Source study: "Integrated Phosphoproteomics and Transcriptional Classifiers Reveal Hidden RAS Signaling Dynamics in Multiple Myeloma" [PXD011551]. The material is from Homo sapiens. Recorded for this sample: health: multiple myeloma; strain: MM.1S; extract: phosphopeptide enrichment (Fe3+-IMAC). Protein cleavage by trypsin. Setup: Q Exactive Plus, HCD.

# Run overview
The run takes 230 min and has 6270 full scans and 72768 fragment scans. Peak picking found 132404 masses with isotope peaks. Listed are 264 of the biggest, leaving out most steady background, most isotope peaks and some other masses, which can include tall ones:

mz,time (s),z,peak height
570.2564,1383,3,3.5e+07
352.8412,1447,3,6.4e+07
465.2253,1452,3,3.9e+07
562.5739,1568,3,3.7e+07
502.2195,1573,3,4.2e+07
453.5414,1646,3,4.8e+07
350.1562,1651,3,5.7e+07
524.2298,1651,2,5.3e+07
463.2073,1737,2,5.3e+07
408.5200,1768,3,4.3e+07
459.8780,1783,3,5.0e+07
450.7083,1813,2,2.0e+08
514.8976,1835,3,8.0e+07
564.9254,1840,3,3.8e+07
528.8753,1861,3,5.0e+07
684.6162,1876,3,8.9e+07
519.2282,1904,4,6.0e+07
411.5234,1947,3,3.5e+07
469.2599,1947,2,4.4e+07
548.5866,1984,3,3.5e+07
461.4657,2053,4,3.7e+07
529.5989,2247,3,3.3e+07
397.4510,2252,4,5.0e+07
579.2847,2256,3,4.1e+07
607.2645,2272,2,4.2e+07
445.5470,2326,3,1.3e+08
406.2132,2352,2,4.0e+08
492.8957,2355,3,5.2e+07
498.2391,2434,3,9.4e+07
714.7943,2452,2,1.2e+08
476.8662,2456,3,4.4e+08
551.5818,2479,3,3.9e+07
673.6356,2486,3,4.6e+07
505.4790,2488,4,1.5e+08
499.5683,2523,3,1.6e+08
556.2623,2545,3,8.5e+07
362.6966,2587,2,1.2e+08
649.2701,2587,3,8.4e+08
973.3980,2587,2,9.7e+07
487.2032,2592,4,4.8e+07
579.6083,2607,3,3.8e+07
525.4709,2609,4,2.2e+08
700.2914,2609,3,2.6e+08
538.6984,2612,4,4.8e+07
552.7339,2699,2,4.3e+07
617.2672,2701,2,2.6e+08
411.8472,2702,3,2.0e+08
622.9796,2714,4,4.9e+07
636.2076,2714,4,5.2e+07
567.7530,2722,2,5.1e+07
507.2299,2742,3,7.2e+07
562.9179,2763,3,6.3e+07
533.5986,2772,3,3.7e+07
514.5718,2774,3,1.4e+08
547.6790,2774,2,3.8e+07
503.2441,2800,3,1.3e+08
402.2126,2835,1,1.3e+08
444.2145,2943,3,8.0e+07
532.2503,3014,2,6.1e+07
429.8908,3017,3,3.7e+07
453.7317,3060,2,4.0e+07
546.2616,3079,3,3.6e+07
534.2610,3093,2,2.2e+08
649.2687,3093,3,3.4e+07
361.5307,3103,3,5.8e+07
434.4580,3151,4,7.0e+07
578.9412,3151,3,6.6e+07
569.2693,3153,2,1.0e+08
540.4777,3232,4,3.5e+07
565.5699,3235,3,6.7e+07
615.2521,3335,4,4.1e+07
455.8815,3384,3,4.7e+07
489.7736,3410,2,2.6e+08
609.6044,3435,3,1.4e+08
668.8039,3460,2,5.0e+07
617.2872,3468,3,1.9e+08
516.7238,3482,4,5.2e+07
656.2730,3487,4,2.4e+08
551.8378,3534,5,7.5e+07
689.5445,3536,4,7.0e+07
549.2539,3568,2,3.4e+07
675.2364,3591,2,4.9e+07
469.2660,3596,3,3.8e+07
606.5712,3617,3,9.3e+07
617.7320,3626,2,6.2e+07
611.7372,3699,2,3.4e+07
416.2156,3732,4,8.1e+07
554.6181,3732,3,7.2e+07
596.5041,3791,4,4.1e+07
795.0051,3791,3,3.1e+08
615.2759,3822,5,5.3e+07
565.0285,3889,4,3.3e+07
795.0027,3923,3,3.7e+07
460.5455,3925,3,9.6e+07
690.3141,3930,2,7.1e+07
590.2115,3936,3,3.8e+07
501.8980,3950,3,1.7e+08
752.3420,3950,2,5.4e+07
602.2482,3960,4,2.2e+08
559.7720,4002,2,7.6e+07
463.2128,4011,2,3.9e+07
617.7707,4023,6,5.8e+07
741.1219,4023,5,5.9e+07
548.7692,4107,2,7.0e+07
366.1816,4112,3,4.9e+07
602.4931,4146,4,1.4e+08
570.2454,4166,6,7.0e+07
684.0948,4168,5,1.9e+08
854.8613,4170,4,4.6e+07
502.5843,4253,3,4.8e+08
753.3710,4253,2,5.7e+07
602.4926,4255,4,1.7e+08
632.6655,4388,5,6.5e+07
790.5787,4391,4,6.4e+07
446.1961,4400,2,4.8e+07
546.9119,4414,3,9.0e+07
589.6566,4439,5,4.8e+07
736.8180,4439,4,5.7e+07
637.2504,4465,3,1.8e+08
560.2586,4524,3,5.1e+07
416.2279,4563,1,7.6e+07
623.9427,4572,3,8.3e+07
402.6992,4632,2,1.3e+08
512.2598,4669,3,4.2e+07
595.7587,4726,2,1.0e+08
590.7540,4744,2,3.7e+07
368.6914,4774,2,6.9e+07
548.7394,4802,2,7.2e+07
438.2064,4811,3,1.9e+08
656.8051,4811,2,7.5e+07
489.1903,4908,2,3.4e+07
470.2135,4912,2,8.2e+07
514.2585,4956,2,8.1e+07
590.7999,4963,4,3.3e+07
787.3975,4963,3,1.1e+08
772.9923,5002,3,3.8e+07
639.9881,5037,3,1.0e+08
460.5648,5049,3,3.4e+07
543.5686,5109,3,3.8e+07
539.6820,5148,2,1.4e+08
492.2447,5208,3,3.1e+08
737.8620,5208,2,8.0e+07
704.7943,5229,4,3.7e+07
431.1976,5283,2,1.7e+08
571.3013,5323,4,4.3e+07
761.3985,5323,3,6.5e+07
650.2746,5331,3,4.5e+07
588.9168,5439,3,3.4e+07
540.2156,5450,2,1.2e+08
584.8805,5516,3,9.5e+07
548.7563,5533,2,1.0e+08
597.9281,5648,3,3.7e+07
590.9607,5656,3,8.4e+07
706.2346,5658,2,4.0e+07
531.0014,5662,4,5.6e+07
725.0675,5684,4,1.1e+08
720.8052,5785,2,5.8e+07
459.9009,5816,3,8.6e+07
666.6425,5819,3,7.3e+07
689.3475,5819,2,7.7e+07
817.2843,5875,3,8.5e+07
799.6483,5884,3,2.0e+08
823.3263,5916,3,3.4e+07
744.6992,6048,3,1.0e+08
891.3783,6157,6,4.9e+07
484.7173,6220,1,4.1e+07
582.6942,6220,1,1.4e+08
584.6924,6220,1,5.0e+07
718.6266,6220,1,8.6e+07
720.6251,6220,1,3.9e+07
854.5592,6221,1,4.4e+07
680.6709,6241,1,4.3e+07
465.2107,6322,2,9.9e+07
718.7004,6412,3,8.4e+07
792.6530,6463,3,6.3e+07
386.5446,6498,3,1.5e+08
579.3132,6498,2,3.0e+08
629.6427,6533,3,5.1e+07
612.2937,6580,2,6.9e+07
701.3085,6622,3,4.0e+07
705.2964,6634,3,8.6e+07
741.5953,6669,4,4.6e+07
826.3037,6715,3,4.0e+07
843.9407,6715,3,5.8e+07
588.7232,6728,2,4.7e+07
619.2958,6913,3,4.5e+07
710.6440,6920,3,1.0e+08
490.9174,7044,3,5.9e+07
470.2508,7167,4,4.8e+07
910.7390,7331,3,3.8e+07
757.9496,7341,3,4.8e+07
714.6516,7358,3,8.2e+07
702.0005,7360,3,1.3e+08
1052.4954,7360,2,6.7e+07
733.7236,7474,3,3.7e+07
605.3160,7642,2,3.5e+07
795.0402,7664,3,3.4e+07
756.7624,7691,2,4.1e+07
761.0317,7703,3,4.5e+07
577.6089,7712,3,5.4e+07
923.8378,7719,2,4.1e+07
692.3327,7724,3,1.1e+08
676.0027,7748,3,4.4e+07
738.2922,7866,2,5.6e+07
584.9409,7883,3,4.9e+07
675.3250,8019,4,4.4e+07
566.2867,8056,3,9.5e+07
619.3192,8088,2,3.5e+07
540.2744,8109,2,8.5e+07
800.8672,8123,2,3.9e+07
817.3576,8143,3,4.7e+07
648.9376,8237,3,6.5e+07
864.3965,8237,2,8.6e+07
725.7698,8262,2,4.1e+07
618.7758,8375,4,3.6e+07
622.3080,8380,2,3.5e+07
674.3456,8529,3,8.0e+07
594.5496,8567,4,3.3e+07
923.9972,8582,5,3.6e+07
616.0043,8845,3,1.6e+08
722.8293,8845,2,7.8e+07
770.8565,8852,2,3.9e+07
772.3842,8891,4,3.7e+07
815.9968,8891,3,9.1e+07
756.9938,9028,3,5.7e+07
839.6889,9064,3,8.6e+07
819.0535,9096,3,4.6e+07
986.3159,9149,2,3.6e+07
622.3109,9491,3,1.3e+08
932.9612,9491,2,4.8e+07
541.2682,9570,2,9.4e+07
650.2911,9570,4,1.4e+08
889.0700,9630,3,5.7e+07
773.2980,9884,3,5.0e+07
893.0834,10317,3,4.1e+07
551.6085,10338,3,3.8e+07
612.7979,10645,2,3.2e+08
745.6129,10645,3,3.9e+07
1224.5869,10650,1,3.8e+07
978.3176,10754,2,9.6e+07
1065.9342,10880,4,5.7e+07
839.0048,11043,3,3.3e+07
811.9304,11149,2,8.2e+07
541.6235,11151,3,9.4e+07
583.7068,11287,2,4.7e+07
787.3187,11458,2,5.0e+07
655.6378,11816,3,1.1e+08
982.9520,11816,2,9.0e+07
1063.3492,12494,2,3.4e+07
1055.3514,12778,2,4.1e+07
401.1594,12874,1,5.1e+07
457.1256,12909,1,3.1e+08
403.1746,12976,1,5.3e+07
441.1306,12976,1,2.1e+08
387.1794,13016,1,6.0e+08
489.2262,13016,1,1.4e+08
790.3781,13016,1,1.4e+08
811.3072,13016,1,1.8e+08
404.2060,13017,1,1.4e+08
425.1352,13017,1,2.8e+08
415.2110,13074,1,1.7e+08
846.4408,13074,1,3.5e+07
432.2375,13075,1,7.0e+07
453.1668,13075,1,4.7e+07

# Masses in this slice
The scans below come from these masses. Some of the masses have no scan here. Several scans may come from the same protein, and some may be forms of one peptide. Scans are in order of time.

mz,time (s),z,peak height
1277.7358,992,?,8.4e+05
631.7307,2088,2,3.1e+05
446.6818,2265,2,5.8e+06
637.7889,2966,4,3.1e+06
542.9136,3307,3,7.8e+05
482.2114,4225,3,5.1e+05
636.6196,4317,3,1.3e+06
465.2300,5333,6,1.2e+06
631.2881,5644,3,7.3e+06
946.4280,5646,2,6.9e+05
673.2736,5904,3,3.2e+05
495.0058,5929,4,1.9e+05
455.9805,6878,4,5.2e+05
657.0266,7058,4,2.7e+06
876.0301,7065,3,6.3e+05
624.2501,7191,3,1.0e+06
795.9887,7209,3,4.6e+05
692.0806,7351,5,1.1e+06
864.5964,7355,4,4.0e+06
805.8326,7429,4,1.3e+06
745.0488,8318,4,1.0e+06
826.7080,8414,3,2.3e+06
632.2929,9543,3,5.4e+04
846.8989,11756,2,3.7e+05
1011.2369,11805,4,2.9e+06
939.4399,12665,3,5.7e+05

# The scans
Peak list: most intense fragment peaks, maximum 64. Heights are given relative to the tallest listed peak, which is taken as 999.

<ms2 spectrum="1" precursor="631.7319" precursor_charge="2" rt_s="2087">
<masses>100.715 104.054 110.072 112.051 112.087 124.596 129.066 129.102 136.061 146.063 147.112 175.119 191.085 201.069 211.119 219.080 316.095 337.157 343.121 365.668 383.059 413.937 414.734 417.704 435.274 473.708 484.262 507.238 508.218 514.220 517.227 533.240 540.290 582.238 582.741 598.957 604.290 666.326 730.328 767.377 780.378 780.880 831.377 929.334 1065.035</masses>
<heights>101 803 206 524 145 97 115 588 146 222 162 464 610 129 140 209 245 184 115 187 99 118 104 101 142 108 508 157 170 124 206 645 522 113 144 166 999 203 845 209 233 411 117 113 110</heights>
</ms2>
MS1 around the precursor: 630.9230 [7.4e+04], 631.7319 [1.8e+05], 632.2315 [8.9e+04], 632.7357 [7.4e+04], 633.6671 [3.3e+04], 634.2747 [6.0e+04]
ID: MSDTGS[+79.9663]PGM[+15.9949]QR (0.99)
Source protein: Kinesin-like protein KIF1B (KIF1B, O60333)
Fragment annotation: {"y5": 604.290, "y7-H3PO4": 730.328, "Imm-M": 104.054, "a2": 191.085, "y5-CH4SO": 540.290, "y1": 175.119, "b3-H2O": 316.095, "b2": 219.080, "y10-H3PO4²⁺": 517.227, "y7-H3PO4²⁺": 365.668, "y6-H3PO4²⁺": 337.157, "y4": 507.238, "Imm-R-NH3": 112.087, "precursor-H3PO4²⁺": 582.741, "b2-H2O": 201.069, "y8-H3PO4": 831.377, "y9-H3PO4²⁺": 473.708}

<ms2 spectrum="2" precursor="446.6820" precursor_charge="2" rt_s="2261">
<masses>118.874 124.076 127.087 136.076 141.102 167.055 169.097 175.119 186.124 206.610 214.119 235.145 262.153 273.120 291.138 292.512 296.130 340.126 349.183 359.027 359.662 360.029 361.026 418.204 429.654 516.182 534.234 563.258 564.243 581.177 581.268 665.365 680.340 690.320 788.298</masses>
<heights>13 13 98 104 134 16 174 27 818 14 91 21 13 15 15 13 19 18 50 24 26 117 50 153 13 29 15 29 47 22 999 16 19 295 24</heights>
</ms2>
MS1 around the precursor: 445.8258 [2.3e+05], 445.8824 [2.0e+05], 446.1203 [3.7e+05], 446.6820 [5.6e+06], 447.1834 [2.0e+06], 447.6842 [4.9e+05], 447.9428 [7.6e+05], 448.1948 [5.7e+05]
ID: NVYS[+79.9663]SSR (0.98)
Source protein: Isoform 3 of Serine/arginine-rich splicing factor 10 (SRSF10, O75494-3) (or a close relative)
Fragment annotation: {"y5-H3PO4": 581.268, "a2": 186.124, "y4-H3PO4": 418.204, "Imm-Y": 136.076, "b2": 214.119, "y3": 349.183, "y4": 516.182, "y1": 175.119, "y6-H3PO4": 680.340, "y5²⁺": 340.126, "y5-H3PO4²⁺": 291.138, "y2": 262.153}

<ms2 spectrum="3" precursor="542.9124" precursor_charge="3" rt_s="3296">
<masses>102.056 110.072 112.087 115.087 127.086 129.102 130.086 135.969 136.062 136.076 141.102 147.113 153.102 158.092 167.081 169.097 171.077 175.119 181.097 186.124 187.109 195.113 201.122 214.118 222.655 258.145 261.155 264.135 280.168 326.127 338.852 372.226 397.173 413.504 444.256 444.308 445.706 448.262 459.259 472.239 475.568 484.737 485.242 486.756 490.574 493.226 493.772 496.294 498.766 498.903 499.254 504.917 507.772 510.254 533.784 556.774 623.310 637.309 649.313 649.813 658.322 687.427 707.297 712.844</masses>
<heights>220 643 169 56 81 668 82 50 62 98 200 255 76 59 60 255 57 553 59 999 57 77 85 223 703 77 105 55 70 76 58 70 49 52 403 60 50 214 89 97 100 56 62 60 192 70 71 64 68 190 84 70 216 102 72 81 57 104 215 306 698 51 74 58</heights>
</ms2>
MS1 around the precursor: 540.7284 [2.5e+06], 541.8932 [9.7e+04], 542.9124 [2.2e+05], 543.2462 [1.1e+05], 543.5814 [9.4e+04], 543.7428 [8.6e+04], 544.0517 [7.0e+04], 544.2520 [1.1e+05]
ID: NVADDTRS[+79.9663]EDLRR (0.60) or NVADDT[+79.9663]RSEDLRR (0.30)
Same sequence; the site is what is uncertain.
Source protein: Isoform 3 of Serine/arginine-rich splicing factor 10 (SRSF10, O75494-3) (or a close relative)
Fragment annotation under the best match: {"a2": 186.124, "y3²⁺": 222.655, "y11-H3PO4²⁺": 658.322, "y1": 175.119, "b2": 214.118, "Imm-E": 102.056, "y8-H3PO4²⁺": 507.772, "Imm-R-NH3": 112.087, "precursor-H3PO4³⁺": 510.254, "y8²⁺": 556.774, "y11²⁺": 707.297, "y4²⁺": 280.168, "y3": 444.308, "y1-NH3": 158.092}

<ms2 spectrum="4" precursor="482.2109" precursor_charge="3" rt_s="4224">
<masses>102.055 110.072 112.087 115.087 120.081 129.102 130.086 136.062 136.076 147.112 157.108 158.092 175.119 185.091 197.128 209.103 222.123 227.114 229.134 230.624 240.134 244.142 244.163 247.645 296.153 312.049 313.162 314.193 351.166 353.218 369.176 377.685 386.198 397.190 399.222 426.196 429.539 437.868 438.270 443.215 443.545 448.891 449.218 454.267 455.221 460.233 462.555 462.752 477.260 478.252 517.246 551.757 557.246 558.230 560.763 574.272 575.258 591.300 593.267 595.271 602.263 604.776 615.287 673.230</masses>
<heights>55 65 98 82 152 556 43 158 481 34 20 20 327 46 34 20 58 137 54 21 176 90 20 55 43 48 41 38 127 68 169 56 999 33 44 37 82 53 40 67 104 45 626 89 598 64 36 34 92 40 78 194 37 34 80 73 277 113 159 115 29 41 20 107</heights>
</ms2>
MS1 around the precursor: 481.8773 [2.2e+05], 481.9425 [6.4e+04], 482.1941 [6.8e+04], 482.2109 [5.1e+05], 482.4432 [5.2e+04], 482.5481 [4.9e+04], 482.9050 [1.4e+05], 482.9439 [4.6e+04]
ID: SRS[+79.9663]FDYNYRR with an M+1 precursor (0.90)
Source protein: Isoform 3 of Serine/arginine-rich splicing factor 10 (SRSF10, O75494-3) (or a close relative)
Fragment annotation: {"y5²⁺": 386.198, "precursor-H3PO4³⁺": 449.218, "Imm-Y": 136.076, "y1": 175.119, "b5-H3PO4": 575.258, "y8-H3PO4²⁺": 551.757, "Imm-F": 120.081, "b2-NH3": 227.114, "y4-NH3": 591.300, "b5": 673.230, "Imm-R-NH3": 112.087, "y3-NH3": 477.260, "b2": 244.142, "y7²⁺": 517.246, "b4-H3PO4": 460.233, "y5-NH3²⁺": 377.685, "y3²⁺": 247.645, "y4-NH3²⁺": 296.153, "b3-H3PO4": 313.162, "y2-NH3": 314.193, "y1-NH3": 158.092, "y1-H2O": 157.108}

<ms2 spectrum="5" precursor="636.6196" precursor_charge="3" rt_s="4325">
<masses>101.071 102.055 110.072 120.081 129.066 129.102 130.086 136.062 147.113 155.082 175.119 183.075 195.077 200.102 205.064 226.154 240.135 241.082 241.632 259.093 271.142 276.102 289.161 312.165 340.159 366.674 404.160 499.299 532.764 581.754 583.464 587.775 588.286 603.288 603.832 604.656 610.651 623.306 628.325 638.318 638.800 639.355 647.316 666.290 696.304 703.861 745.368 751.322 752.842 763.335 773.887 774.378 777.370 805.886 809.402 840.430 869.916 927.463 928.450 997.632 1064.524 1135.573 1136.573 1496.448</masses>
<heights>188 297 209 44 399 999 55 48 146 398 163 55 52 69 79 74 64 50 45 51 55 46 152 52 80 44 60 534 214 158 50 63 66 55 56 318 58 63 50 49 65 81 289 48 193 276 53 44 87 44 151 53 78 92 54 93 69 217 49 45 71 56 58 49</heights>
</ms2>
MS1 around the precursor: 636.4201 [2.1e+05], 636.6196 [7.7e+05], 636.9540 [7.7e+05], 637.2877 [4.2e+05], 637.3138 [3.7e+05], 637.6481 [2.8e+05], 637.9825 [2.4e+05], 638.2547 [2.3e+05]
ID: AGAGM[+15.9949]ITQHSSNAS[+79.9663]PINR (0.98)
Source protein: SAFB-like transcription modulator (SLTM, Q9NWH9)
Fragment annotation: {"y4": 499.299, "b2": 129.066, "y12-H3PO4²⁺": 647.316, "y13-H3PO4²⁺": 703.861, "y9-H3PO4": 927.463, "y10-H3PO4²⁺": 532.764, "Imm-H": 110.072, "y12²⁺": 696.304, "a2": 101.071, "y1": 175.119, "y10²⁺": 581.754, "y2": 289.161, "y8-H3PO4": 840.430, "y15-H3PO4²⁺": 805.886, "y13²⁺": 752.842, "y6-H3PO4": 639.355, "b5-CH4SO": 340.159, "int. GM[+15.9949]": 205.064, "y14-H3PO4²⁺": 777.370, "y10-H3PO4": 1064.524, "b3": 200.102, "y17-H3PO4²⁺": 869.916, "b5": 404.160, "y5": 666.290, "int. AGM[+15.9949]": 276.102}

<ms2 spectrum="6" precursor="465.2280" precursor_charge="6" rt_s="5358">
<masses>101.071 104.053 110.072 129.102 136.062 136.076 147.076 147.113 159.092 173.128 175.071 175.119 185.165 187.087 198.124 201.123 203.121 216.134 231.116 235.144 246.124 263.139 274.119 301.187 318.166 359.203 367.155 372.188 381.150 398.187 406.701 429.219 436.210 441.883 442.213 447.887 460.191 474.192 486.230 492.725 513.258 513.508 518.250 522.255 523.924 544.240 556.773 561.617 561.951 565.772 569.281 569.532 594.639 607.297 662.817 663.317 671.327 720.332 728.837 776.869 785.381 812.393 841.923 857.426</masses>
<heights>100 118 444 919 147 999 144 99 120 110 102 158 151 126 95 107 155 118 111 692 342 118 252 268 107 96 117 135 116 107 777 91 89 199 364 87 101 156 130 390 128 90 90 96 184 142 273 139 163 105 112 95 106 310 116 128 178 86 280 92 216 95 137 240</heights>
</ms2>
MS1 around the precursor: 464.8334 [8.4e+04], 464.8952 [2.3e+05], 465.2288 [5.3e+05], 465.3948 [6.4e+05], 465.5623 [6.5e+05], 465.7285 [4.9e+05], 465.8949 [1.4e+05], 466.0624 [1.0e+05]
ID: ISSKS[+79.9663]PGHMVILDQTKGDHC[+57.0215]RPSR (0.75) or ISS[+79.9663]KSPGHMVILDQTKGDHC[+57.0215]RPSR (0.20)
Same sequence; the site is what is uncertain.
Source protein: SAFB-like transcription modulator (SLTM, Q9NWH9)
Fragment annotation under the best match: {"y6²⁺": 406.701, "Imm-H": 110.072, "y8²⁺": 492.725, "y10²⁺": 607.297, "y12²⁺": 728.837, "y9²⁺": 556.773, "y13²⁺": 785.381, "y13³⁺": 523.924, "y11²⁺": 671.327, "y14³⁺+i": 561.951, "y1": 175.119, "b10-NH3²⁺": 544.240, "y14³⁺": 561.617, "y14²⁺": 841.923, "y12³⁺": 486.230, "y11-NH3²⁺+i": 663.317, "Imm-M": 104.053, "y11-NH3²⁺": 662.817, "a2": 173.128, "b2": 201.123, "y6-NH3²⁺": 398.187, "y15³⁺": 594.639, "Imm-Q": 101.071, "y3": 359.203, "y6": 812.393, "y13-NH3²⁺": 776.869, "y11³⁺": 447.887, "y12-NH3²⁺": 720.332}

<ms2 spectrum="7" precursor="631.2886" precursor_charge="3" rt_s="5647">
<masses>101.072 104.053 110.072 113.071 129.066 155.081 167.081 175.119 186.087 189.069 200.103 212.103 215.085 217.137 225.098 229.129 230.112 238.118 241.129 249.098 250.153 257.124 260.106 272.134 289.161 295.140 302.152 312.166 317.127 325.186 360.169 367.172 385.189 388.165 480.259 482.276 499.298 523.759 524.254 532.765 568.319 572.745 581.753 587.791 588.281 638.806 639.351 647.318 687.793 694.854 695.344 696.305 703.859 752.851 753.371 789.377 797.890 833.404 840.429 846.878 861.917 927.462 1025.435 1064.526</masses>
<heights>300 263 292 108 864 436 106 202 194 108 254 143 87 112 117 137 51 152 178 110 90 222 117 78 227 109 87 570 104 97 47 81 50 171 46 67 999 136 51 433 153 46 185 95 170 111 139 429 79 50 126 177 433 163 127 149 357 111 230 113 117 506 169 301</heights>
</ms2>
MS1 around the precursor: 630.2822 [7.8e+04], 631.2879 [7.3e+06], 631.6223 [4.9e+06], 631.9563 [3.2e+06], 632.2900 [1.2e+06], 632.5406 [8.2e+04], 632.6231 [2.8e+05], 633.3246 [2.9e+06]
Compared with scan 5, this peptide measures about 15.99 Da lighter. The peaks in common include scan 5's b2, b3, y1, y2, y4, y10²⁺, y12²⁺ and y13²⁺. Moved by the same mass: that scan's b5 to 388.165.
ID: AGAGMITQHSSNAS[+79.9663]PINR (0.98)
Source protein: SAFB-like transcription modulator (SLTM, Q9NWH9)
Fragment annotation: {"y4": 499.298, "b2": 129.066, "y9-H3PO4": 927.462, "y10-H3PO4²⁺": 532.765, "y13-H3PO4²⁺": 703.859, "y12-H3PO4²⁺": 647.318, "y15-H3PO4²⁺": 797.890, "y10-H3PO4": 1064.526, "a2": 101.072, "Imm-H": 110.072, "Imm-M": 104.053, "b3": 200.103, "y8-H3PO4": 840.429, "y2": 289.161, "b4": 257.124, "y1": 175.119, "int. NA": 186.087, "y10²⁺": 581.753, "y12²⁺": 696.305, "b5": 388.165, "y9": 1025.435, "y13²⁺": 752.851, "y5-H3PO4": 568.319, "int. TQ-H2O": 212.103, "y6-H3PO4": 639.351, "a4": 229.129, "y17-H3PO4²⁺": 861.917, "int. HS": 225.098, "int. AGM": 260.106, "y15²⁺": 846.878, "y16-H3PO4²⁺": 833.404, "int. GM": 189.069, "int. GAGM": 317.127, "int. PIN": 325.186, "y4²⁺": 250.153, "int. GMI": 302.152, "int. TQH": 367.172, "y12-NH3²⁺": 687.793, "y2-NH3": 272.134, "y4-NH3": 482.276, "int. TQ": 230.112, "y6-H2O²⁺": 360.169, "y10-H2O²⁺": 572.745, "int. ITQH": 480.259}

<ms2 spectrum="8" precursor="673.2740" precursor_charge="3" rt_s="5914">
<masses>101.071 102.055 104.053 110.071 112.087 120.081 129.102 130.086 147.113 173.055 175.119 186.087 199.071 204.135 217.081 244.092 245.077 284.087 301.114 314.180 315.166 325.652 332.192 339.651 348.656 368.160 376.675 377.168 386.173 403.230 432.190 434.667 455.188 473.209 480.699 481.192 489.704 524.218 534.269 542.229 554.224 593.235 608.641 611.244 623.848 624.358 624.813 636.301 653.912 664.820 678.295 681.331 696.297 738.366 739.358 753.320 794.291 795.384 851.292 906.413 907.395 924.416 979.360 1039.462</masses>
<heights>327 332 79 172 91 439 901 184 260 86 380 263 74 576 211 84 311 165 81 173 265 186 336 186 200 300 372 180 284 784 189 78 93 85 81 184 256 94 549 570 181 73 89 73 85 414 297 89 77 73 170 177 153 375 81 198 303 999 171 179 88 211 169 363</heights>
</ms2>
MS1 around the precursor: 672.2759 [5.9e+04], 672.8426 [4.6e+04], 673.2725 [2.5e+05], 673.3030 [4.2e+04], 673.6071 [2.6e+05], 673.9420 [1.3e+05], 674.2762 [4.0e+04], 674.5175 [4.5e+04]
ID: DGGRSS[+79.9663]PGGQDEGGFMAQGK (0.95)
Source protein: Paxillin (PXN, P49023)
Fragment annotation: {"y8": 795.384, "y1-H2O": 129.102, "y4": 403.230, "y2": 204.135, "b6-H3PO4": 542.229, "y5": 534.269, "Imm-F": 120.081, "y7": 738.366, "y10": 1039.462, "y3": 332.192, "Imm-E": 102.055, "Imm-Q": 101.071, "int. DE": 245.077, "b8": 794.291, "b4": 386.173, "y3-NH3": 315.166, "int. GQ": 186.087, "y1": 147.113, "y9": 924.416, "int. DE-CO": 217.081, "b8-H3PO4²⁺": 348.656, "b9-H3PO4": 753.320, "y1-NH3": 130.086, "b9-H3PO4²⁺": 377.168, "y9-H2O": 906.413, "y6": 681.331, "y3-H2O": 314.180, "b9": 851.292, "b10": 979.360, "b8-H3PO4": 696.297, "int. PGGQD": 455.188, "Imm-R-NH3": 112.087, "y9-NH3": 907.395, "b2": 173.055, "b5": 473.209, "int. QD": 244.092, "int. GQD": 301.114, "Imm-M": 104.053}

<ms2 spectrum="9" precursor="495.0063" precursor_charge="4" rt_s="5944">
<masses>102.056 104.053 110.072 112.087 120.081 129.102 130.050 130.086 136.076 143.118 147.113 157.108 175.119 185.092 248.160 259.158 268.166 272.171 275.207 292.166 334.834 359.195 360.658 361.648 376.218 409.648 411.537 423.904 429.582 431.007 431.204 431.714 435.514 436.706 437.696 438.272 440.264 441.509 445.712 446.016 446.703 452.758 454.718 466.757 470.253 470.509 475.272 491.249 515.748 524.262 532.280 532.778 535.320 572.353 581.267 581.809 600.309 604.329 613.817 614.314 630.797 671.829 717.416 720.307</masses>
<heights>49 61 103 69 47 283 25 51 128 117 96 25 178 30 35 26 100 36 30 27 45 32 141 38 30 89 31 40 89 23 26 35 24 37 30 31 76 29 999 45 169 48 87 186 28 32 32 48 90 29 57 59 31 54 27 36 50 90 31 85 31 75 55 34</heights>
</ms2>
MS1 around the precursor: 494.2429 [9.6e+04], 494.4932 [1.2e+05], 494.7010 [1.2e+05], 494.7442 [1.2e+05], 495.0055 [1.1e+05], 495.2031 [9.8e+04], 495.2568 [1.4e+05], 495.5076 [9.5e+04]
ID: RISSKS[+79.9663]PGHMVILDQTK (0.98)
Source protein: SAFB-like transcription modulator (SLTM, Q9NWH9)
Fragment annotation: {"y1-H2O": 129.102, "b9-H3PO4²⁺": 466.757, "Imm-H": 110.072, "y1": 147.113, "b9²⁺": 515.748, "y5": 604.329, "Imm-R-NH3": 112.087, "Imm-M": 104.053, "b10-H3PO4²⁺+i": 532.778, "b10-H3PO4²⁺": 532.280, "y6": 717.416, "b5": 572.353, "y1-NH3": 130.086, "y4": 491.249, "b11-H3PO4²⁺": 581.809, "y2": 248.160, "y3-NH3": 359.195, "precursor-H3PO4⁴⁺": 470.509, "b11²⁺": 630.797, "y3": 376.218, "b10²⁺": 581.267}

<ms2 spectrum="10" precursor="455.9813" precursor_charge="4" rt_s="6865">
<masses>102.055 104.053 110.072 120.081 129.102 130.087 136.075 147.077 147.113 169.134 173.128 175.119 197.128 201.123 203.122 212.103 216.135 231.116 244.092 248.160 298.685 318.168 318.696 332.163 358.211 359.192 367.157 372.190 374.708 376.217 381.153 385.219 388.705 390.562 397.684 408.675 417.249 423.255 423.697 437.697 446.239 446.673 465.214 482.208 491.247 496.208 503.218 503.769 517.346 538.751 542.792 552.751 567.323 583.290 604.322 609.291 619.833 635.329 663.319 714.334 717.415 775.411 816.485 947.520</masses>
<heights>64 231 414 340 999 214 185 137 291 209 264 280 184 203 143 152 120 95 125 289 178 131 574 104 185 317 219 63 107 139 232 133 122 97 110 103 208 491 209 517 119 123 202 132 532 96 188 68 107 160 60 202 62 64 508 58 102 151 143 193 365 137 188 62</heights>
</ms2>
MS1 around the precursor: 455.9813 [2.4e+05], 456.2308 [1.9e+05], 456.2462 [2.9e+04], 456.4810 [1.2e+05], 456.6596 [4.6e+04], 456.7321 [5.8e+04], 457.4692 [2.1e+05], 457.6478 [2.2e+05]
Relative to scan 9, the neutral mass is about 156.10 Da lighter. The peaks in common include that scan's y1, y2, y3, y4, y5 and y6. Moved by the same mass, divided by the ion's charge: scan 9's b9²⁺ to 437.697 (b8²⁺ here), b10²⁺ to 503.218 (b9²⁺ here), b11²⁺ to 552.751 (b10²⁺ here).
ID: ISSKS[+79.9663]PGHMVILDQTK (0.80) or ISS[+79.9663]KSPGHMVILDQTK (0.20)
Same sequence; the site is what is uncertain.
Source protein: SAFB-like transcription modulator (SLTM, Q9NWH9)
Fragment annotation under the best match: {"y1-H2O": 129.102, "y4": 491.247, "b8²⁺": 437.697, "y5": 604.322, "Imm-H": 110.072, "y6": 717.415, "y3-NH3": 359.192, "y1": 147.113, "y2": 248.160, "a2": 173.128, "Imm-M": 104.053, "y1-NH3": 130.087, "b2": 201.123, "b10²⁺": 552.751, "b13-H2O²⁺": 714.334, "b9²⁺": 503.218, "y7": 816.485, "y3-H2O": 358.211, "int. MV-CO": 203.122, "y3": 376.217, "int. DQ": 244.092, "b8-H3PO4²⁺": 388.705, "int. SK": 216.135, "y11²⁺": 619.833, "int. MV": 231.116, "b10-H3PO4²⁺": 503.769, "y8": 947.520, "y9²⁺": 542.792, "b11²⁺": 609.291}

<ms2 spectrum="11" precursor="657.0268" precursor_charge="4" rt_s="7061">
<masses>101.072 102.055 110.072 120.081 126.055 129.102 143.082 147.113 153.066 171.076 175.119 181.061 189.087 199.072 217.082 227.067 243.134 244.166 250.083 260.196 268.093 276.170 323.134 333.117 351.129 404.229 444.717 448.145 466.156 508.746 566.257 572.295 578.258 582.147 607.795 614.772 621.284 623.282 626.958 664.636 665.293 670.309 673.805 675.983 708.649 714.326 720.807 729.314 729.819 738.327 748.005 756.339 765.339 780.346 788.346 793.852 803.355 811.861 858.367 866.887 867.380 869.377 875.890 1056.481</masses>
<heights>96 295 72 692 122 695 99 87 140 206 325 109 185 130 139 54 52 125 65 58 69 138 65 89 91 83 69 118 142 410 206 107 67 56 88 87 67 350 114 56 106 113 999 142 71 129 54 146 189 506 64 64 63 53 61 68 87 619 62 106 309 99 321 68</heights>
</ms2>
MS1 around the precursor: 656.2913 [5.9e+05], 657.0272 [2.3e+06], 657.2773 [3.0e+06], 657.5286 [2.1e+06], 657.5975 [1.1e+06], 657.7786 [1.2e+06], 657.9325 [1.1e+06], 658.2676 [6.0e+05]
ID: ESS[+79.9663]TDFKQFETNDQC[+57.0215]RPYHR (0.55) or ESST[+79.9663]DFKQFETNDQC[+57.0215]RPYHR (0.30) or ES[+79.9663]STDFKQFETNDQC[+57.0215]RPYHR (0.10)
Same sequence; the site is what is uncertain.
Source protein: Sulfate transporter (SLC26A2, P50443)
Fragment annotation under the best match: {"y10²⁺": 673.805, "Imm-F": 120.081, "y12²⁺": 811.861, "y11²⁺": 738.327, "y7²⁺": 508.746, "y9²⁺": 623.282, "y1": 175.119, "y13²⁺": 875.890, "y13-NH3²⁺": 867.380, "a1": 102.055, "y8²⁺": 566.257, "y11-NH3²⁺": 729.819, "a2": 189.087, "y11-H2O²⁺": 729.314, "y15³⁺": 675.983, "b2": 217.082, "int. FK": 276.170, "b2-H2O": 199.072, "y16³⁺": 714.326, "y14³⁺": 626.958, "y4": 572.295, "y10-NH3²⁺": 665.293, "y13-H2O²⁺": 866.887, "Imm-Q": 101.072, "y9-NH3²⁺": 614.772, "y12-NH3²⁺": 803.355, "int. FKQ": 404.229, "Imm-H": 110.072, "y6²⁺": 444.717, "y17³⁺": 748.005, "b5-H2O": 582.147}

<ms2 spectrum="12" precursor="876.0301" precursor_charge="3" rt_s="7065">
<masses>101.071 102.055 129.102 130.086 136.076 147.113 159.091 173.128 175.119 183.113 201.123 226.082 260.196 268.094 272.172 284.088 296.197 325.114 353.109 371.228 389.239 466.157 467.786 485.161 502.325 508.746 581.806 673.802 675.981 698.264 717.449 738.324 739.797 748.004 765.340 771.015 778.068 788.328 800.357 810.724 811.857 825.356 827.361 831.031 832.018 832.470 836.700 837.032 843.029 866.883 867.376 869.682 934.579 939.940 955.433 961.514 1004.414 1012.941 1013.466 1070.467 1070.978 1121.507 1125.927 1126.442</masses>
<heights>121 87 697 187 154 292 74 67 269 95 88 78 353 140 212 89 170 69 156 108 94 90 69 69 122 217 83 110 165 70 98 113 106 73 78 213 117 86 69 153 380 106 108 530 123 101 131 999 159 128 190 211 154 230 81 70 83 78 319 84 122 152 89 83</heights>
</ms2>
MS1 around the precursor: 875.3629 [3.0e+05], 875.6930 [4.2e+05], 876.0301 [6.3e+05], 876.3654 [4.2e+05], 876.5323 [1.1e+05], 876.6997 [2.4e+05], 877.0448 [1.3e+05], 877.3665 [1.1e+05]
ID: ESS[+79.9663]TDFKQFETNDQC[+57.0215]RPYHR with an M+1 precursor (0.45) or ES[+79.9663]STDFKQFETNDQC[+57.0215]RPYHR with an M+1 precursor (0.45)
Same sequence; the site is what is uncertain.
Source protein: Sulfate transporter (SLC26A2, P50443)
Fragment annotation under the best match: {"y12²⁺": 811.857, "y15²⁺": 1013.466, "y1": 175.119, "y14²⁺": 939.940, "y7²⁺": 508.746, "y13-NH3²⁺": 867.376, "precursor-H3PO4³⁺": 843.029, "Imm-Y": 136.076, "y17²⁺": 1121.507, "y13-H2O²⁺": 866.883, "y16²⁺": 1070.978, "Imm-Q": 101.071, "y11²⁺": 738.324, "y10²⁺": 673.802, "a1": 102.055, "y17³⁺": 748.004}

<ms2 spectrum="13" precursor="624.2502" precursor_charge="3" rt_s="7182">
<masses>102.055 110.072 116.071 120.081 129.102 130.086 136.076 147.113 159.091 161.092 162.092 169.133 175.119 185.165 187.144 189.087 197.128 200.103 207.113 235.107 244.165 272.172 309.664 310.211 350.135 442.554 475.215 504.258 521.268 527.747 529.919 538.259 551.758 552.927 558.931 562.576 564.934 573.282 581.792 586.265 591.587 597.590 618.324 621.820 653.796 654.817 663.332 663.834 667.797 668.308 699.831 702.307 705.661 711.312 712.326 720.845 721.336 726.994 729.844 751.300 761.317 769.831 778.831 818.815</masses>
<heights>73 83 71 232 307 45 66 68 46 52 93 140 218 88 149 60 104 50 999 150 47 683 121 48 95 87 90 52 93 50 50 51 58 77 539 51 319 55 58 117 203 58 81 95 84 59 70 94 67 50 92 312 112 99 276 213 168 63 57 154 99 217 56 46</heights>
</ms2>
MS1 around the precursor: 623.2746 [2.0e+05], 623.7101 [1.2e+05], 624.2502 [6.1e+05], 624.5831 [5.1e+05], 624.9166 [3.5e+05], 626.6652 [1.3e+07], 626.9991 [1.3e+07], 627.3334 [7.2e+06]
ID: SFDYNYRRS[+79.9663]YS[+79.9663]PR (0.95)
Source protein: Isoform 3 of Serine/arginine-rich splicing factor 10 (SRSF10, O75494-3) (or a close relative)
Fragment annotation: {"a2": 207.113, "y2": 272.172, "y10-H3PO4²⁺": 712.326, "Imm-F": 120.081, "y1": 175.119, "y11-H3PO4²⁺": 769.831, "precursor-H3PO4³⁺": 591.587, "b11-H3PO4²⁺": 751.300, "b2": 235.107, "b9-H3PO4²⁺": 586.265, "b3": 350.135, "b10-H3PO4²⁺": 667.797, "Imm-Y": 136.076, "b8²⁺": 551.758, "y4-H3PO4": 504.258, "y11²⁺": 818.815}

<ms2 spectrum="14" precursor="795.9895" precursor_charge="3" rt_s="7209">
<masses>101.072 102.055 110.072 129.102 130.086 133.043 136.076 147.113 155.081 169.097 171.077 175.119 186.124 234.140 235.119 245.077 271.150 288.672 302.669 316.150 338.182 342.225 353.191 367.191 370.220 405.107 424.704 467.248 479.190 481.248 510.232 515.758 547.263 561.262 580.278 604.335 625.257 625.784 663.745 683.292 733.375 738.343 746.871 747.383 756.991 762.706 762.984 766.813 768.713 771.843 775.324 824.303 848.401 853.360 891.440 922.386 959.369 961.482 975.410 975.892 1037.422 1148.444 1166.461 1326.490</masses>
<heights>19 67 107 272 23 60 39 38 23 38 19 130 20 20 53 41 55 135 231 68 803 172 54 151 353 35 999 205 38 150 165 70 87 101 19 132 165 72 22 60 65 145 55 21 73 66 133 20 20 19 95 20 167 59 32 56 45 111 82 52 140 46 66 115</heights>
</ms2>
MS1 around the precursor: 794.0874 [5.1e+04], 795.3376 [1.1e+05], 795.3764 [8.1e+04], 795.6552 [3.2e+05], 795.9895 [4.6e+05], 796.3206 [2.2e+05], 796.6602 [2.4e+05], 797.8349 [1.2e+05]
ID: RNVPHEDIC[+57.0215]EDS[+79.9663]DIDGDYR with an M+1 precursor (0.99)
Source protein: Importin subunit alpha-3 (KPNA4, O00629)
Fragment annotation: {"b7²⁺": 424.704, "y2": 338.182, "b3": 370.220, "b5²⁺": 302.669, "a3": 342.225, "b7": 848.401, "y5": 625.257, "y4": 510.232, "b6²⁺": 367.191, "b8²⁺": 481.248, "y6": 738.343, "y9-H3PO4": 1037.422, "b5": 604.335, "y1": 175.119, "y11-H3PO4": 1326.490, "b8": 961.482, "Imm-H": 110.072, "b9²⁺": 561.262, "b13-H3PO4²⁺": 775.324, "b17-H3PO4²⁺": 975.410, "b10²⁺": 625.784, "Imm-E": 102.055, "y10-H3PO4": 1166.461, "b6": 733.375, "Imm-C(cam)": 133.043, "b11²⁺": 683.292, "y7": 853.360, "y8-H3PO4": 922.386, "b2": 271.150, "b3-NH3": 353.191, "int. PH": 235.119, "int. ED": 245.077, "Imm-Y": 136.076, "int. PHED": 479.190, "int. C[+57.0215]ED": 405.107, "y11-H3PO4²⁺": 663.745, "b4²⁺": 234.140, "b13²⁺": 824.303}

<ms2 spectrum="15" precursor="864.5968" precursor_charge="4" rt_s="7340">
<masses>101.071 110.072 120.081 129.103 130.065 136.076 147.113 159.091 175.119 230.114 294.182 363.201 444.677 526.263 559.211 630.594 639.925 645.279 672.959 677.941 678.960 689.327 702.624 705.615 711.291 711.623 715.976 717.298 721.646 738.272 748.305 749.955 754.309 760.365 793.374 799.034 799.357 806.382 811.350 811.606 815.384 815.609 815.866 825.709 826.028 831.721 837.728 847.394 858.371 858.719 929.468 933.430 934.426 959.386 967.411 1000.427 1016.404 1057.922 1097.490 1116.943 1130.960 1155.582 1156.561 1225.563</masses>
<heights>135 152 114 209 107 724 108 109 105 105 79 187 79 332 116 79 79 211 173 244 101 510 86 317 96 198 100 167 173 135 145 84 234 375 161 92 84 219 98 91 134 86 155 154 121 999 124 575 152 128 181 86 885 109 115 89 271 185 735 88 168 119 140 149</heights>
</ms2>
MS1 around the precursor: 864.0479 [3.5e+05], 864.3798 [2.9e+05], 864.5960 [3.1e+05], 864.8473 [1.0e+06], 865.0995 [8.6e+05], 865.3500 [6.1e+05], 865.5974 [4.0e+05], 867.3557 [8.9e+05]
ID: RS[+79.9663]RS[+79.9663]HSDNDRPNC[+57.0215]SWNTQYSSAYYTSR (0.40) or RSRS[+79.9663]HS[+79.9663]DNDRPNC[+57.0215]SWNTQYSSAYYTSR (0.30) or RS[+79.9663]RSHS[+79.9663]DNDRPNC[+57.0215]SWNTQYSSAYYTSR (0.25)
Same sequence; the site is what is uncertain.
Source protein: Isoform 3 of Serine/arginine-rich splicing factor 10 (SRSF10, O75494-3)
Fragment annotation under the best match: {"y8": 934.426, "y9": 1097.490, "Imm-Y": 136.076, "y7": 847.394, "y5": 689.327, "y6": 760.365, "y4": 526.263, "b16-H3PO4²⁺": 1016.404, "y3": 363.201, "b18-H3PO4²⁺": 1130.960, "Imm-H": 110.072, "y10": 1225.563, "Imm-Q": 101.071, "b9-H3PO4²⁺": 559.211, "Imm-W": 159.091, "b15-H3PO4²⁺": 959.386, "int. TQ": 230.114, "y1": 175.119, "b7-H3PO4²⁺": 444.677}

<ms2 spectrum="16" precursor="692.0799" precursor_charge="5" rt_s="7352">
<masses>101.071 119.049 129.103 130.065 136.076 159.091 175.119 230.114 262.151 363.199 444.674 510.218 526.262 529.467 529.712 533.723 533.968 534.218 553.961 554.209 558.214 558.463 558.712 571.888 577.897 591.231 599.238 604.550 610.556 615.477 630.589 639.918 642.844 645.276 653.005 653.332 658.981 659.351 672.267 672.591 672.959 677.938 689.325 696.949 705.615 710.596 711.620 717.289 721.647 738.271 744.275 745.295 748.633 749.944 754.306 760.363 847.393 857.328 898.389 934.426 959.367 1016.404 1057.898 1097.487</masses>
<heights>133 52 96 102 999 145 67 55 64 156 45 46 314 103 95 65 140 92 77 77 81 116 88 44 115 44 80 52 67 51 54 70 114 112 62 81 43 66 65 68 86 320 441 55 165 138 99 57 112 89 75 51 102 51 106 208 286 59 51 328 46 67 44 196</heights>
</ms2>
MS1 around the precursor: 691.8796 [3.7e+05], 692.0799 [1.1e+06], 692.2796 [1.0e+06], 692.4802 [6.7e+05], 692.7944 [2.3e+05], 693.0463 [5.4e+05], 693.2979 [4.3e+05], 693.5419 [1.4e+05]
ID: RS[+79.9663]RS[+79.9663]HSDNDRPNC[+57.0215]SWNTQYSSAYYTSR with an M+1 precursor (0.35) or RSRS[+79.9663]HS[+79.9663]DNDRPNC[+57.0215]SWNTQYSSAYYTSR with an M+1 precursor (0.25) or RS[+79.9663]RSHS[+79.9663]DNDRPNC[+57.0215]SWNTQYSSAYYTSR with an M+1 precursor (0.20)
Same sequence; the site is what is uncertain.
Source protein: Isoform 3 of Serine/arginine-rich splicing factor 10 (SRSF10, O75494-3)
Fragment annotation under the best match: {"Imm-Y": 136.076, "y5": 689.325, "y8": 934.426, "y4": 526.262, "y7": 847.393, "y6": 760.363, "y9": 1097.487, "y3": 363.199, "Imm-W": 159.091, "b16³⁺": 710.596, "Imm-Q": 101.071, "b17³⁺": 744.275, "y1": 175.119, "b14³⁺": 610.556, "b16-H3PO4²⁺": 1016.404, "y2": 262.151, "int. TQ": 230.114, "b7-H3PO4²⁺": 444.674}

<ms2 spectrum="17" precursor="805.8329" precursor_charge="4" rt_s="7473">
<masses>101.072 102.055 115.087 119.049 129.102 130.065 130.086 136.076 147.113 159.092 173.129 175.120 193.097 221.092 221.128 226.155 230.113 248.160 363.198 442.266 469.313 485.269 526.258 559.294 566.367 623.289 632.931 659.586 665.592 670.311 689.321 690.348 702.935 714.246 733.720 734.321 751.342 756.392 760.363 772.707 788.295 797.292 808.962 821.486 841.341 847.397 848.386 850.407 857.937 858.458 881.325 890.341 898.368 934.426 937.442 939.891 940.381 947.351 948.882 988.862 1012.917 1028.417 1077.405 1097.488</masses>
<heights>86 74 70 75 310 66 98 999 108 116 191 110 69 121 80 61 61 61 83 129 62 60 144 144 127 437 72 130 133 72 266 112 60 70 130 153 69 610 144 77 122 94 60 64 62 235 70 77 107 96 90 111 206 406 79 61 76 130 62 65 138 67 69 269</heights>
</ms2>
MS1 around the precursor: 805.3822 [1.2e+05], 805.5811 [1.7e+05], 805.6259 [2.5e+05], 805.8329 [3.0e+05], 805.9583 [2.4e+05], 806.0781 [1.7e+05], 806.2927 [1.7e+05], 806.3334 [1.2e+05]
ID: SRS[+79.9663]HSDNDRPNC[+57.0215]SWNTQYSSAYYTSR with an M+1 precursor (0.35) or S[+79.9663]RSHSDNDRPNC[+57.0215]SWNTQYSSAYYTSR with an M+1 precursor (0.25) or SRSHS[+79.9663]DNDRPNC[+57.0215]SWNTQYSSAYYTSR with an M+1 precursor (0.20) or SRSHSDNDRPNC[+57.0215]S[+79.9663]WNTQYSSAYYTSR with an M+1 precursor (0.05)
Same sequence; the site is what is uncertain.
Source protein: Isoform 3 of Serine/arginine-rich splicing factor 10 (SRSF10, O75494-3)
Fragment annotation under the best match: {"Imm-Y": 136.076, "y8": 934.426, "y9": 1097.488, "y5": 689.321, "y7": 847.397, "b15-H3PO4²⁺": 898.368, "y4": 526.258, "y6": 760.363, "b17-H3PO4²⁺": 1012.917, "b16³⁺": 665.592, "b15²⁺": 947.351, "b13-H2O²⁺": 788.295, "Imm-W": 159.092, "b14²⁺": 890.341, "y1": 175.120, "b13²⁺": 797.292, "b14-H2O²⁺": 881.325, "Imm-Q": 101.072, "y3": 363.198, "y14-H2O²⁺": 848.386, "b16-H2O²⁺": 988.862, "b14-H3PO4²⁺": 841.341, "b16-H3PO4²⁺": 948.882, "int. TQ": 230.113}

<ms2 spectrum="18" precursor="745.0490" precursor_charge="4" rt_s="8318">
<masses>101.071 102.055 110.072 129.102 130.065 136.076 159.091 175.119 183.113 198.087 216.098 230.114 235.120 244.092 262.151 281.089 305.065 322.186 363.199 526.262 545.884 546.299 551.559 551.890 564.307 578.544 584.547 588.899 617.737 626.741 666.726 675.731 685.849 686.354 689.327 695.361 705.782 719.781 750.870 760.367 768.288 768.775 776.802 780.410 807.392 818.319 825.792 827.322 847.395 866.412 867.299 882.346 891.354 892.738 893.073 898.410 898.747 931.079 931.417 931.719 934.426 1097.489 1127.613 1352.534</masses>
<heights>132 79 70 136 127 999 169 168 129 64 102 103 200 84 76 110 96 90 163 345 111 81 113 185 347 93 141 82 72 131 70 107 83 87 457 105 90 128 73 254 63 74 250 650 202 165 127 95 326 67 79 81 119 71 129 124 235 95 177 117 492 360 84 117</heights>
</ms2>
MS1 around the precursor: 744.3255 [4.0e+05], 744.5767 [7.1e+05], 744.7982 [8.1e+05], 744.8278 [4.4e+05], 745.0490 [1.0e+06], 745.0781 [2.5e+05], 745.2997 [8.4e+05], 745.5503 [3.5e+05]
ID: S[+79.9663]HSDNDRPNC[+57.0215]SWNTQYSSAYYTSR with an M+1 precursor (0.95)
Source protein: Isoform 3 of Serine/arginine-rich splicing factor 10 (SRSF10, O75494-3)
Fragment annotation: {"Imm-Y": 136.076, "y8": 934.426, "y5": 689.327, "y9": 1097.489, "y4": 526.262, "y7": 847.395, "y6": 760.367, "b13-H3PO4²⁺": 776.802, "Imm-W": 159.091, "y1": 175.119, "y3": 363.199, "b14³⁺": 584.547, "Imm-Q": 101.071, "b11-H3PO4²⁺": 626.741, "b12-H3PO4²⁺": 719.781, "b13²⁺": 825.792, "b23-H3PO4²⁺": 1352.534, "b11²⁺": 675.731, "int. TQ": 230.114, "int. NT": 216.098, "b2": 305.065, "b14-H3PO4²⁺": 827.322, "y2": 262.151, "b12²⁺": 768.775, "Imm-H": 110.072, "b11-H2O²⁺": 666.726, "int. NT-H2O": 198.087}

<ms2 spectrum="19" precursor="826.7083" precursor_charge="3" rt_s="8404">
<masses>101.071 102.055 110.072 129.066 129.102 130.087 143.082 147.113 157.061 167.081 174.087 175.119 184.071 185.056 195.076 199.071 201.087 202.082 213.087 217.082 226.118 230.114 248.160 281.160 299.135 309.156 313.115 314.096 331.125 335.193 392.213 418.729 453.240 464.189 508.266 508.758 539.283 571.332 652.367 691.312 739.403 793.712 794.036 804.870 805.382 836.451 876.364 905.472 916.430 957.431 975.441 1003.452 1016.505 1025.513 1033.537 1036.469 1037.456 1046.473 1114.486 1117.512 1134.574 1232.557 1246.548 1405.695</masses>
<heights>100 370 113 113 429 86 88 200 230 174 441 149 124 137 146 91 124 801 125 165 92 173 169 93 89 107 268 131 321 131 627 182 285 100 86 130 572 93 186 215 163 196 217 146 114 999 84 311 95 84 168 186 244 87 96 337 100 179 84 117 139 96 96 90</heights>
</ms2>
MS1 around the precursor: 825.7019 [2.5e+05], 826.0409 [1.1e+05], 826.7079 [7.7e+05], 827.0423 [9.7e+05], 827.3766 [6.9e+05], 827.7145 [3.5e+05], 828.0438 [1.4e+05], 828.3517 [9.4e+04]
ID: NSESESNKVAAETQS[+79.9663]PSLFGSTK (0.99)
Source protein: Nuclear pore complex protein Nup50 (NUP50, Q9UKX7)
Fragment annotation: {"y8": 836.451, "b2": 202.082, "y4": 392.213, "y5": 539.283, "a2": 174.087, "y1-H2O": 129.102, "Imm-E": 102.055, "b3": 331.125, "y9-H3PO4": 905.472, "y9-H3PO4²⁺": 453.240, "b3-H2O": 313.115, "y1": 147.113, "y9": 1003.452, "y6": 652.367, "y8²⁺": 418.729, "b10": 1046.473, "int. TQ": 230.114, "y2": 248.160, "b9": 975.441, "int. SE": 217.082, "y7": 739.403, "y11-H3PO4": 1134.574, "b2-NH3": 185.056, "y3": 335.193, "b3-NH3": 314.096, "b2-H2O": 184.071, "int. AE": 201.087, "b11": 1117.512, "Imm-Q": 101.071, "b12": 1246.548, "y11": 1232.557, "y10-H3PO4": 1033.537, "int. SE-H2O": 199.071, "y14-H3PO4": 1405.695, "int. AA": 143.082, "y20-H3PO4²⁺": 1025.513, "y1-NH3": 130.087, "b8": 876.364, "b9-H2O": 957.431, "y10-NH3": 1114.486}

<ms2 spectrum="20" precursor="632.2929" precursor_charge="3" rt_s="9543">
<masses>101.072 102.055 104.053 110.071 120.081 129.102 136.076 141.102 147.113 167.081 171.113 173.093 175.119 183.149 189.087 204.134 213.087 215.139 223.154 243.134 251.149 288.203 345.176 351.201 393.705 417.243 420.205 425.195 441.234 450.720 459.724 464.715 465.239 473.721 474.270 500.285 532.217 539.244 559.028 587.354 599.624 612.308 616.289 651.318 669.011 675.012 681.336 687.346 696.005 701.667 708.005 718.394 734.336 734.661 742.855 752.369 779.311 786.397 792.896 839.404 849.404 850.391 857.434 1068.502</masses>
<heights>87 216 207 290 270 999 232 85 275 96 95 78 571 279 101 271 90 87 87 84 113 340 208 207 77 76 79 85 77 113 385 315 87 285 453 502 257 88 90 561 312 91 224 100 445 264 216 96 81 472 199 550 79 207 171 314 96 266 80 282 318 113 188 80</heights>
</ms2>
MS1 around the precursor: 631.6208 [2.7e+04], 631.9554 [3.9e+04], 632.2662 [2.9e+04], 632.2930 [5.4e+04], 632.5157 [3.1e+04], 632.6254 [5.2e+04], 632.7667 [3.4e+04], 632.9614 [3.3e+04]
ID: KTDPSSLGATSAS[+79.9663]FNFGK (0.98)
Source protein: Nuclear pore complex protein Nup50 (NUP50, Q9UKX7)
Fragment annotation: {"y1-H2O": 129.102, "y7-H3PO4": 752.369, "precursor-H3PO4³⁺": 599.624, "y8-H3PO4": 839.404, "y1": 147.113, "y2": 204.134, "Imm-F": 120.081, "b8": 786.397, "b6": 616.289, "y6-H3PO4": 681.336, "b3": 345.176, "y3": 351.201, "b9": 857.434, "y6": 779.311, "y5": 612.308, "y4": 465.239, "b4-NH3": 425.195, "y11-H3PO4": 1068.502, "y8-H3PO4²⁺": 420.205, "b3²⁺": 173.093, "b8²⁺": 393.705}

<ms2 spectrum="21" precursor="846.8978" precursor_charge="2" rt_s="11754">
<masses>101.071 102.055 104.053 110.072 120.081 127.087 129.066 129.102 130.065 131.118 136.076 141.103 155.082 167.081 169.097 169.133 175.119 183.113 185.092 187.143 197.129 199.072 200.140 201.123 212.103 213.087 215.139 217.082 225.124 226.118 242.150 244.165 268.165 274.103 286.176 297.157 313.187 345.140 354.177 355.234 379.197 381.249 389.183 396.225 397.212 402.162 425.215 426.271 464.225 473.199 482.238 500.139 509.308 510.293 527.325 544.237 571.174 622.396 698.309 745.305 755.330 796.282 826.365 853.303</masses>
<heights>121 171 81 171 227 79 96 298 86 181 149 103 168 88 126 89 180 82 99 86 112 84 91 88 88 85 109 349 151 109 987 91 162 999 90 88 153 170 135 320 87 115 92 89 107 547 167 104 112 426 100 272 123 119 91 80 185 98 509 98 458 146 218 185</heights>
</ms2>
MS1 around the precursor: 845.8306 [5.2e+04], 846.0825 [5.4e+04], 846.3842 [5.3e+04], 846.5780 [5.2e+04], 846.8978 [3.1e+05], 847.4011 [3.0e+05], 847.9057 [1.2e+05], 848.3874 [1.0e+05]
ID: LQLATLEAGPGAAGAGS[+79.9663]E (0.99)
Source protein: Transmembrane protein 238 (TMEM238, C9JI98)
Fragment annotation: {"y3-H3PO4": 274.103, "b2": 242.150, "y5-H3PO4": 402.162, "y9-H3PO4": 698.309, "y10-H3PO4": 755.330, "y6-H3PO4": 473.199, "y2-H3PO4": 217.082, "b3": 355.234, "y5": 500.139, "y11-H3PO4": 826.365, "y6": 571.174, "y10": 853.303, "Imm-E": 102.055, "y4-H3PO4": 345.140, "int. GP": 155.082, "int. PGAAGA": 425.215, "int. LAT-H2O": 268.165, "int. QLA": 313.187, "b2-NH3": 225.124, "y9": 796.282, "int. PGAAG": 354.177, "b5-H2O": 509.308, "Imm-Q": 101.071, "b5-NH3": 510.293, "int. TL-H2O": 197.129, "int. TL": 215.139, "int. AGP": 226.118, "b4": 426.271, "b6-H2O": 622.396, "int. AG": 129.066, "int. LAT": 286.176, "int. PGAA": 297.157, "int. GPG": 212.103, "int. TL-CO": 187.143, "y7-H3PO4": 544.237, "int. GP-CO": 127.087}

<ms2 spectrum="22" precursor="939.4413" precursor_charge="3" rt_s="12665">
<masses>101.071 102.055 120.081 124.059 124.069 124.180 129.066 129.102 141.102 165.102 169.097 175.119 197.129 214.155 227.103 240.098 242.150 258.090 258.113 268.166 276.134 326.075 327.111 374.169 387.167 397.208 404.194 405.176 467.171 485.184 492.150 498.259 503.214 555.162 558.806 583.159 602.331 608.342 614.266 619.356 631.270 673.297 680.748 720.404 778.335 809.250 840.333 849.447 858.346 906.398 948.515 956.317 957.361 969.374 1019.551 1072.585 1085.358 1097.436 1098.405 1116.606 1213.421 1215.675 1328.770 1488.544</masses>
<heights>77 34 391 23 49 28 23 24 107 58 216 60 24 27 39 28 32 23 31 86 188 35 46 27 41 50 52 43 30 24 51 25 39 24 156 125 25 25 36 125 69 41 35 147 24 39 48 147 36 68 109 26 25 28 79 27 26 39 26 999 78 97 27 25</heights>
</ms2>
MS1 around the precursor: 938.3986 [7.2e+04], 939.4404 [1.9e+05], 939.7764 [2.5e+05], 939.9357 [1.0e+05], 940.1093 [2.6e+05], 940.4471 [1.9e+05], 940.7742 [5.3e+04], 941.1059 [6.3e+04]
ID: ASS[+79.9663]PC[+57.0215]PEFEQFQIVPAVETPYLAR (0.70) or AS[+79.9663]SPC[+57.0215]PEFEQFQIVPAVETPYLAR (0.25)
Same sequence; the site is what is uncertain.
Source protein: Kinesin-like protein KIF1B (KIF1B, O60333)
Fragment annotation under the best match: {"y10": 1116.606, "Imm-F": 120.081, "int. PA": 169.097, "int. QF": 276.134, "y10²⁺": 558.806, "y6": 720.404, "y7": 849.447, "y5": 619.356, "b5": 583.159, "y8": 948.515, "int. PA-CO": 141.102, "y11": 1215.675, "int. VPA": 268.166, "y9": 1019.551, "b10": 1213.421, "Imm-Q": 101.071, "int. PEFEQ": 631.270, "y1": 175.119, "int. QFQ": 404.194, "int. PAVE": 397.208, "int. FEQ": 405.176, "int. FEQ-H2O": 387.167, "int. PE": 227.103, "int. PEFE": 503.214, "b7": 809.250, "b8-H3PO4": 858.346, "b3": 326.075, "Imm-E": 102.055, "int. QI": 242.150, "int. PEF": 374.169, "int. QI-CO": 214.155, "b8": 956.317, "b9": 1085.358, "int. PAVET": 498.259, "b12": 1488.544, "y5-NH3": 602.331, "y11²⁺": 608.342, "a5": 555.162, "int. VP": 197.129, "int. PEFEQF": 778.335, "b5-H3PO4": 485.184, "int. PC[+57.0215]": 258.090}

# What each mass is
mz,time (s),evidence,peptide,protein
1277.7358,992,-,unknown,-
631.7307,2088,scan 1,MSDTGS[+79.9663]PGM[+15.9949]QR,KIF1B
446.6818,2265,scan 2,NVYS[+79.9663]SSR,SRSF10 (or a close relative)
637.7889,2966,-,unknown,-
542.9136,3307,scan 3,NVADDTRS[+79.9663]EDLRR (site uncertain),SRSF10 (or a close relative)
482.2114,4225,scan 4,SRS[+79.9663]FDYNYRR with an M+1 precursor,SRSF10 (or a close relative)
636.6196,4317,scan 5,AGAGM[+15.9949]ITQHSSNAS[+79.9663]PINR,SLTM
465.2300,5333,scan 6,ISSKS[+79.9663]PGHMVILDQTKGDHC[+57.0215]RPSR (site uncertain),SLTM
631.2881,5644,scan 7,AGAGMITQHSSNAS[+79.9663]PINR,SLTM
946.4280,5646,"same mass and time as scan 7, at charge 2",AGAGMITQHSSNAS[+79.9663]PINR,SLTM
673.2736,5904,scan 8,DGGRSS[+79.9663]PGGQDEGGFMAQGK,PXN
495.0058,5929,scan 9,RISSKS[+79.9663]PGHMVILDQTK,SLTM
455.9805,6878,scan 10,ISSKS[+79.9663]PGHMVILDQTK (site uncertain),SLTM
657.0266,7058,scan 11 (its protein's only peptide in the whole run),ESS[+79.9663]TDFKQFETNDQC[+57.0215]RPYHR (site uncertain),SLC26A2 (rests on one peptide)
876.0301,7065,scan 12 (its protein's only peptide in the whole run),ESS[+79.9663]TDFKQFETNDQC[+57.0215]RPYHR with an M+1 precursor (site uncertain),SLC26A2 (rests on one peptide)
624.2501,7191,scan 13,SFDYNYRRS[+79.9663]YS[+79.9663]PR,SRSF10 (or a close relative)
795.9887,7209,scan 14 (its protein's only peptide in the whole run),RNVPHEDIC[+57.0215]EDS[+79.9663]DIDGDYR with an M+1 precursor,KPNA4 (rests on one peptide)
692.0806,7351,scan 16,RS[+79.9663]RS[+79.9663]HSDNDRPNC[+57.0215]SWNTQYSSAYYTSR with an M+1 precursor (site uncertain),SRSF10
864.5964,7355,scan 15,RS[+79.9663]RS[+79.9663]HSDNDRPNC[+57.0215]SWNTQYSSAYYTSR (site uncertain),SRSF10
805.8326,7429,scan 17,SRS[+79.9663]HSDNDRPNC[+57.0215]SWNTQYSSAYYTSR with an M+1 precursor (site uncertain),SRSF10
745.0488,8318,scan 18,S[+79.9663]HSDNDRPNC[+57.0215]SWNTQYSSAYYTSR with an M+1 precursor,SRSF10
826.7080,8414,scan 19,NSESESNKVAAETQS[+79.9663]PSLFGSTK,NUP50
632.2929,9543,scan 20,KTDPSSLGATSAS[+79.9663]FNFGK,NUP50
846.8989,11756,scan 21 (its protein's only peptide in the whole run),LQLATLEAGPGAAGAGS[+79.9663]E,TMEM238 (rests on one peptide)
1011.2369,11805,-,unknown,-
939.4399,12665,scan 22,ASS[+79.9663]PC[+57.0215]PEFEQFQIVPAVETPYLAR (site uncertain),KIF1B

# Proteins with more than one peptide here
- Scans 1 and 22: 2 peptides of Kinesin-like protein KIF1B (KIF1B, O60333). These scans cover residues 1449-1459 and 1657-1680 of its 1816 residues.
- Scans 2, 3, 4, 13, 15, 16, 17 and 18: 7 peptides of Isoform 3 of Serine/arginine-rich splicing factor 10 (SRSF10, O75494-3). These scans cover residues 16-28, 103-109, 131-145 and 155-181 of its 183 residues. 4 of the peptides could also come from a close relative.
- Scans 5, 6, 7, 9 and 10: 4 peptides of SAFB-like transcription modulator (SLTM, Q9NWH9). These scans cover residues 548-572 and 989-1006 of its 1034 residues.
- Scans 19 and 20: 2 peptides of Nuclear pore complex protein Nup50 (NUP50, Q9UKX7). These scans cover residues 207-229 and 258-275 of its 468 residues.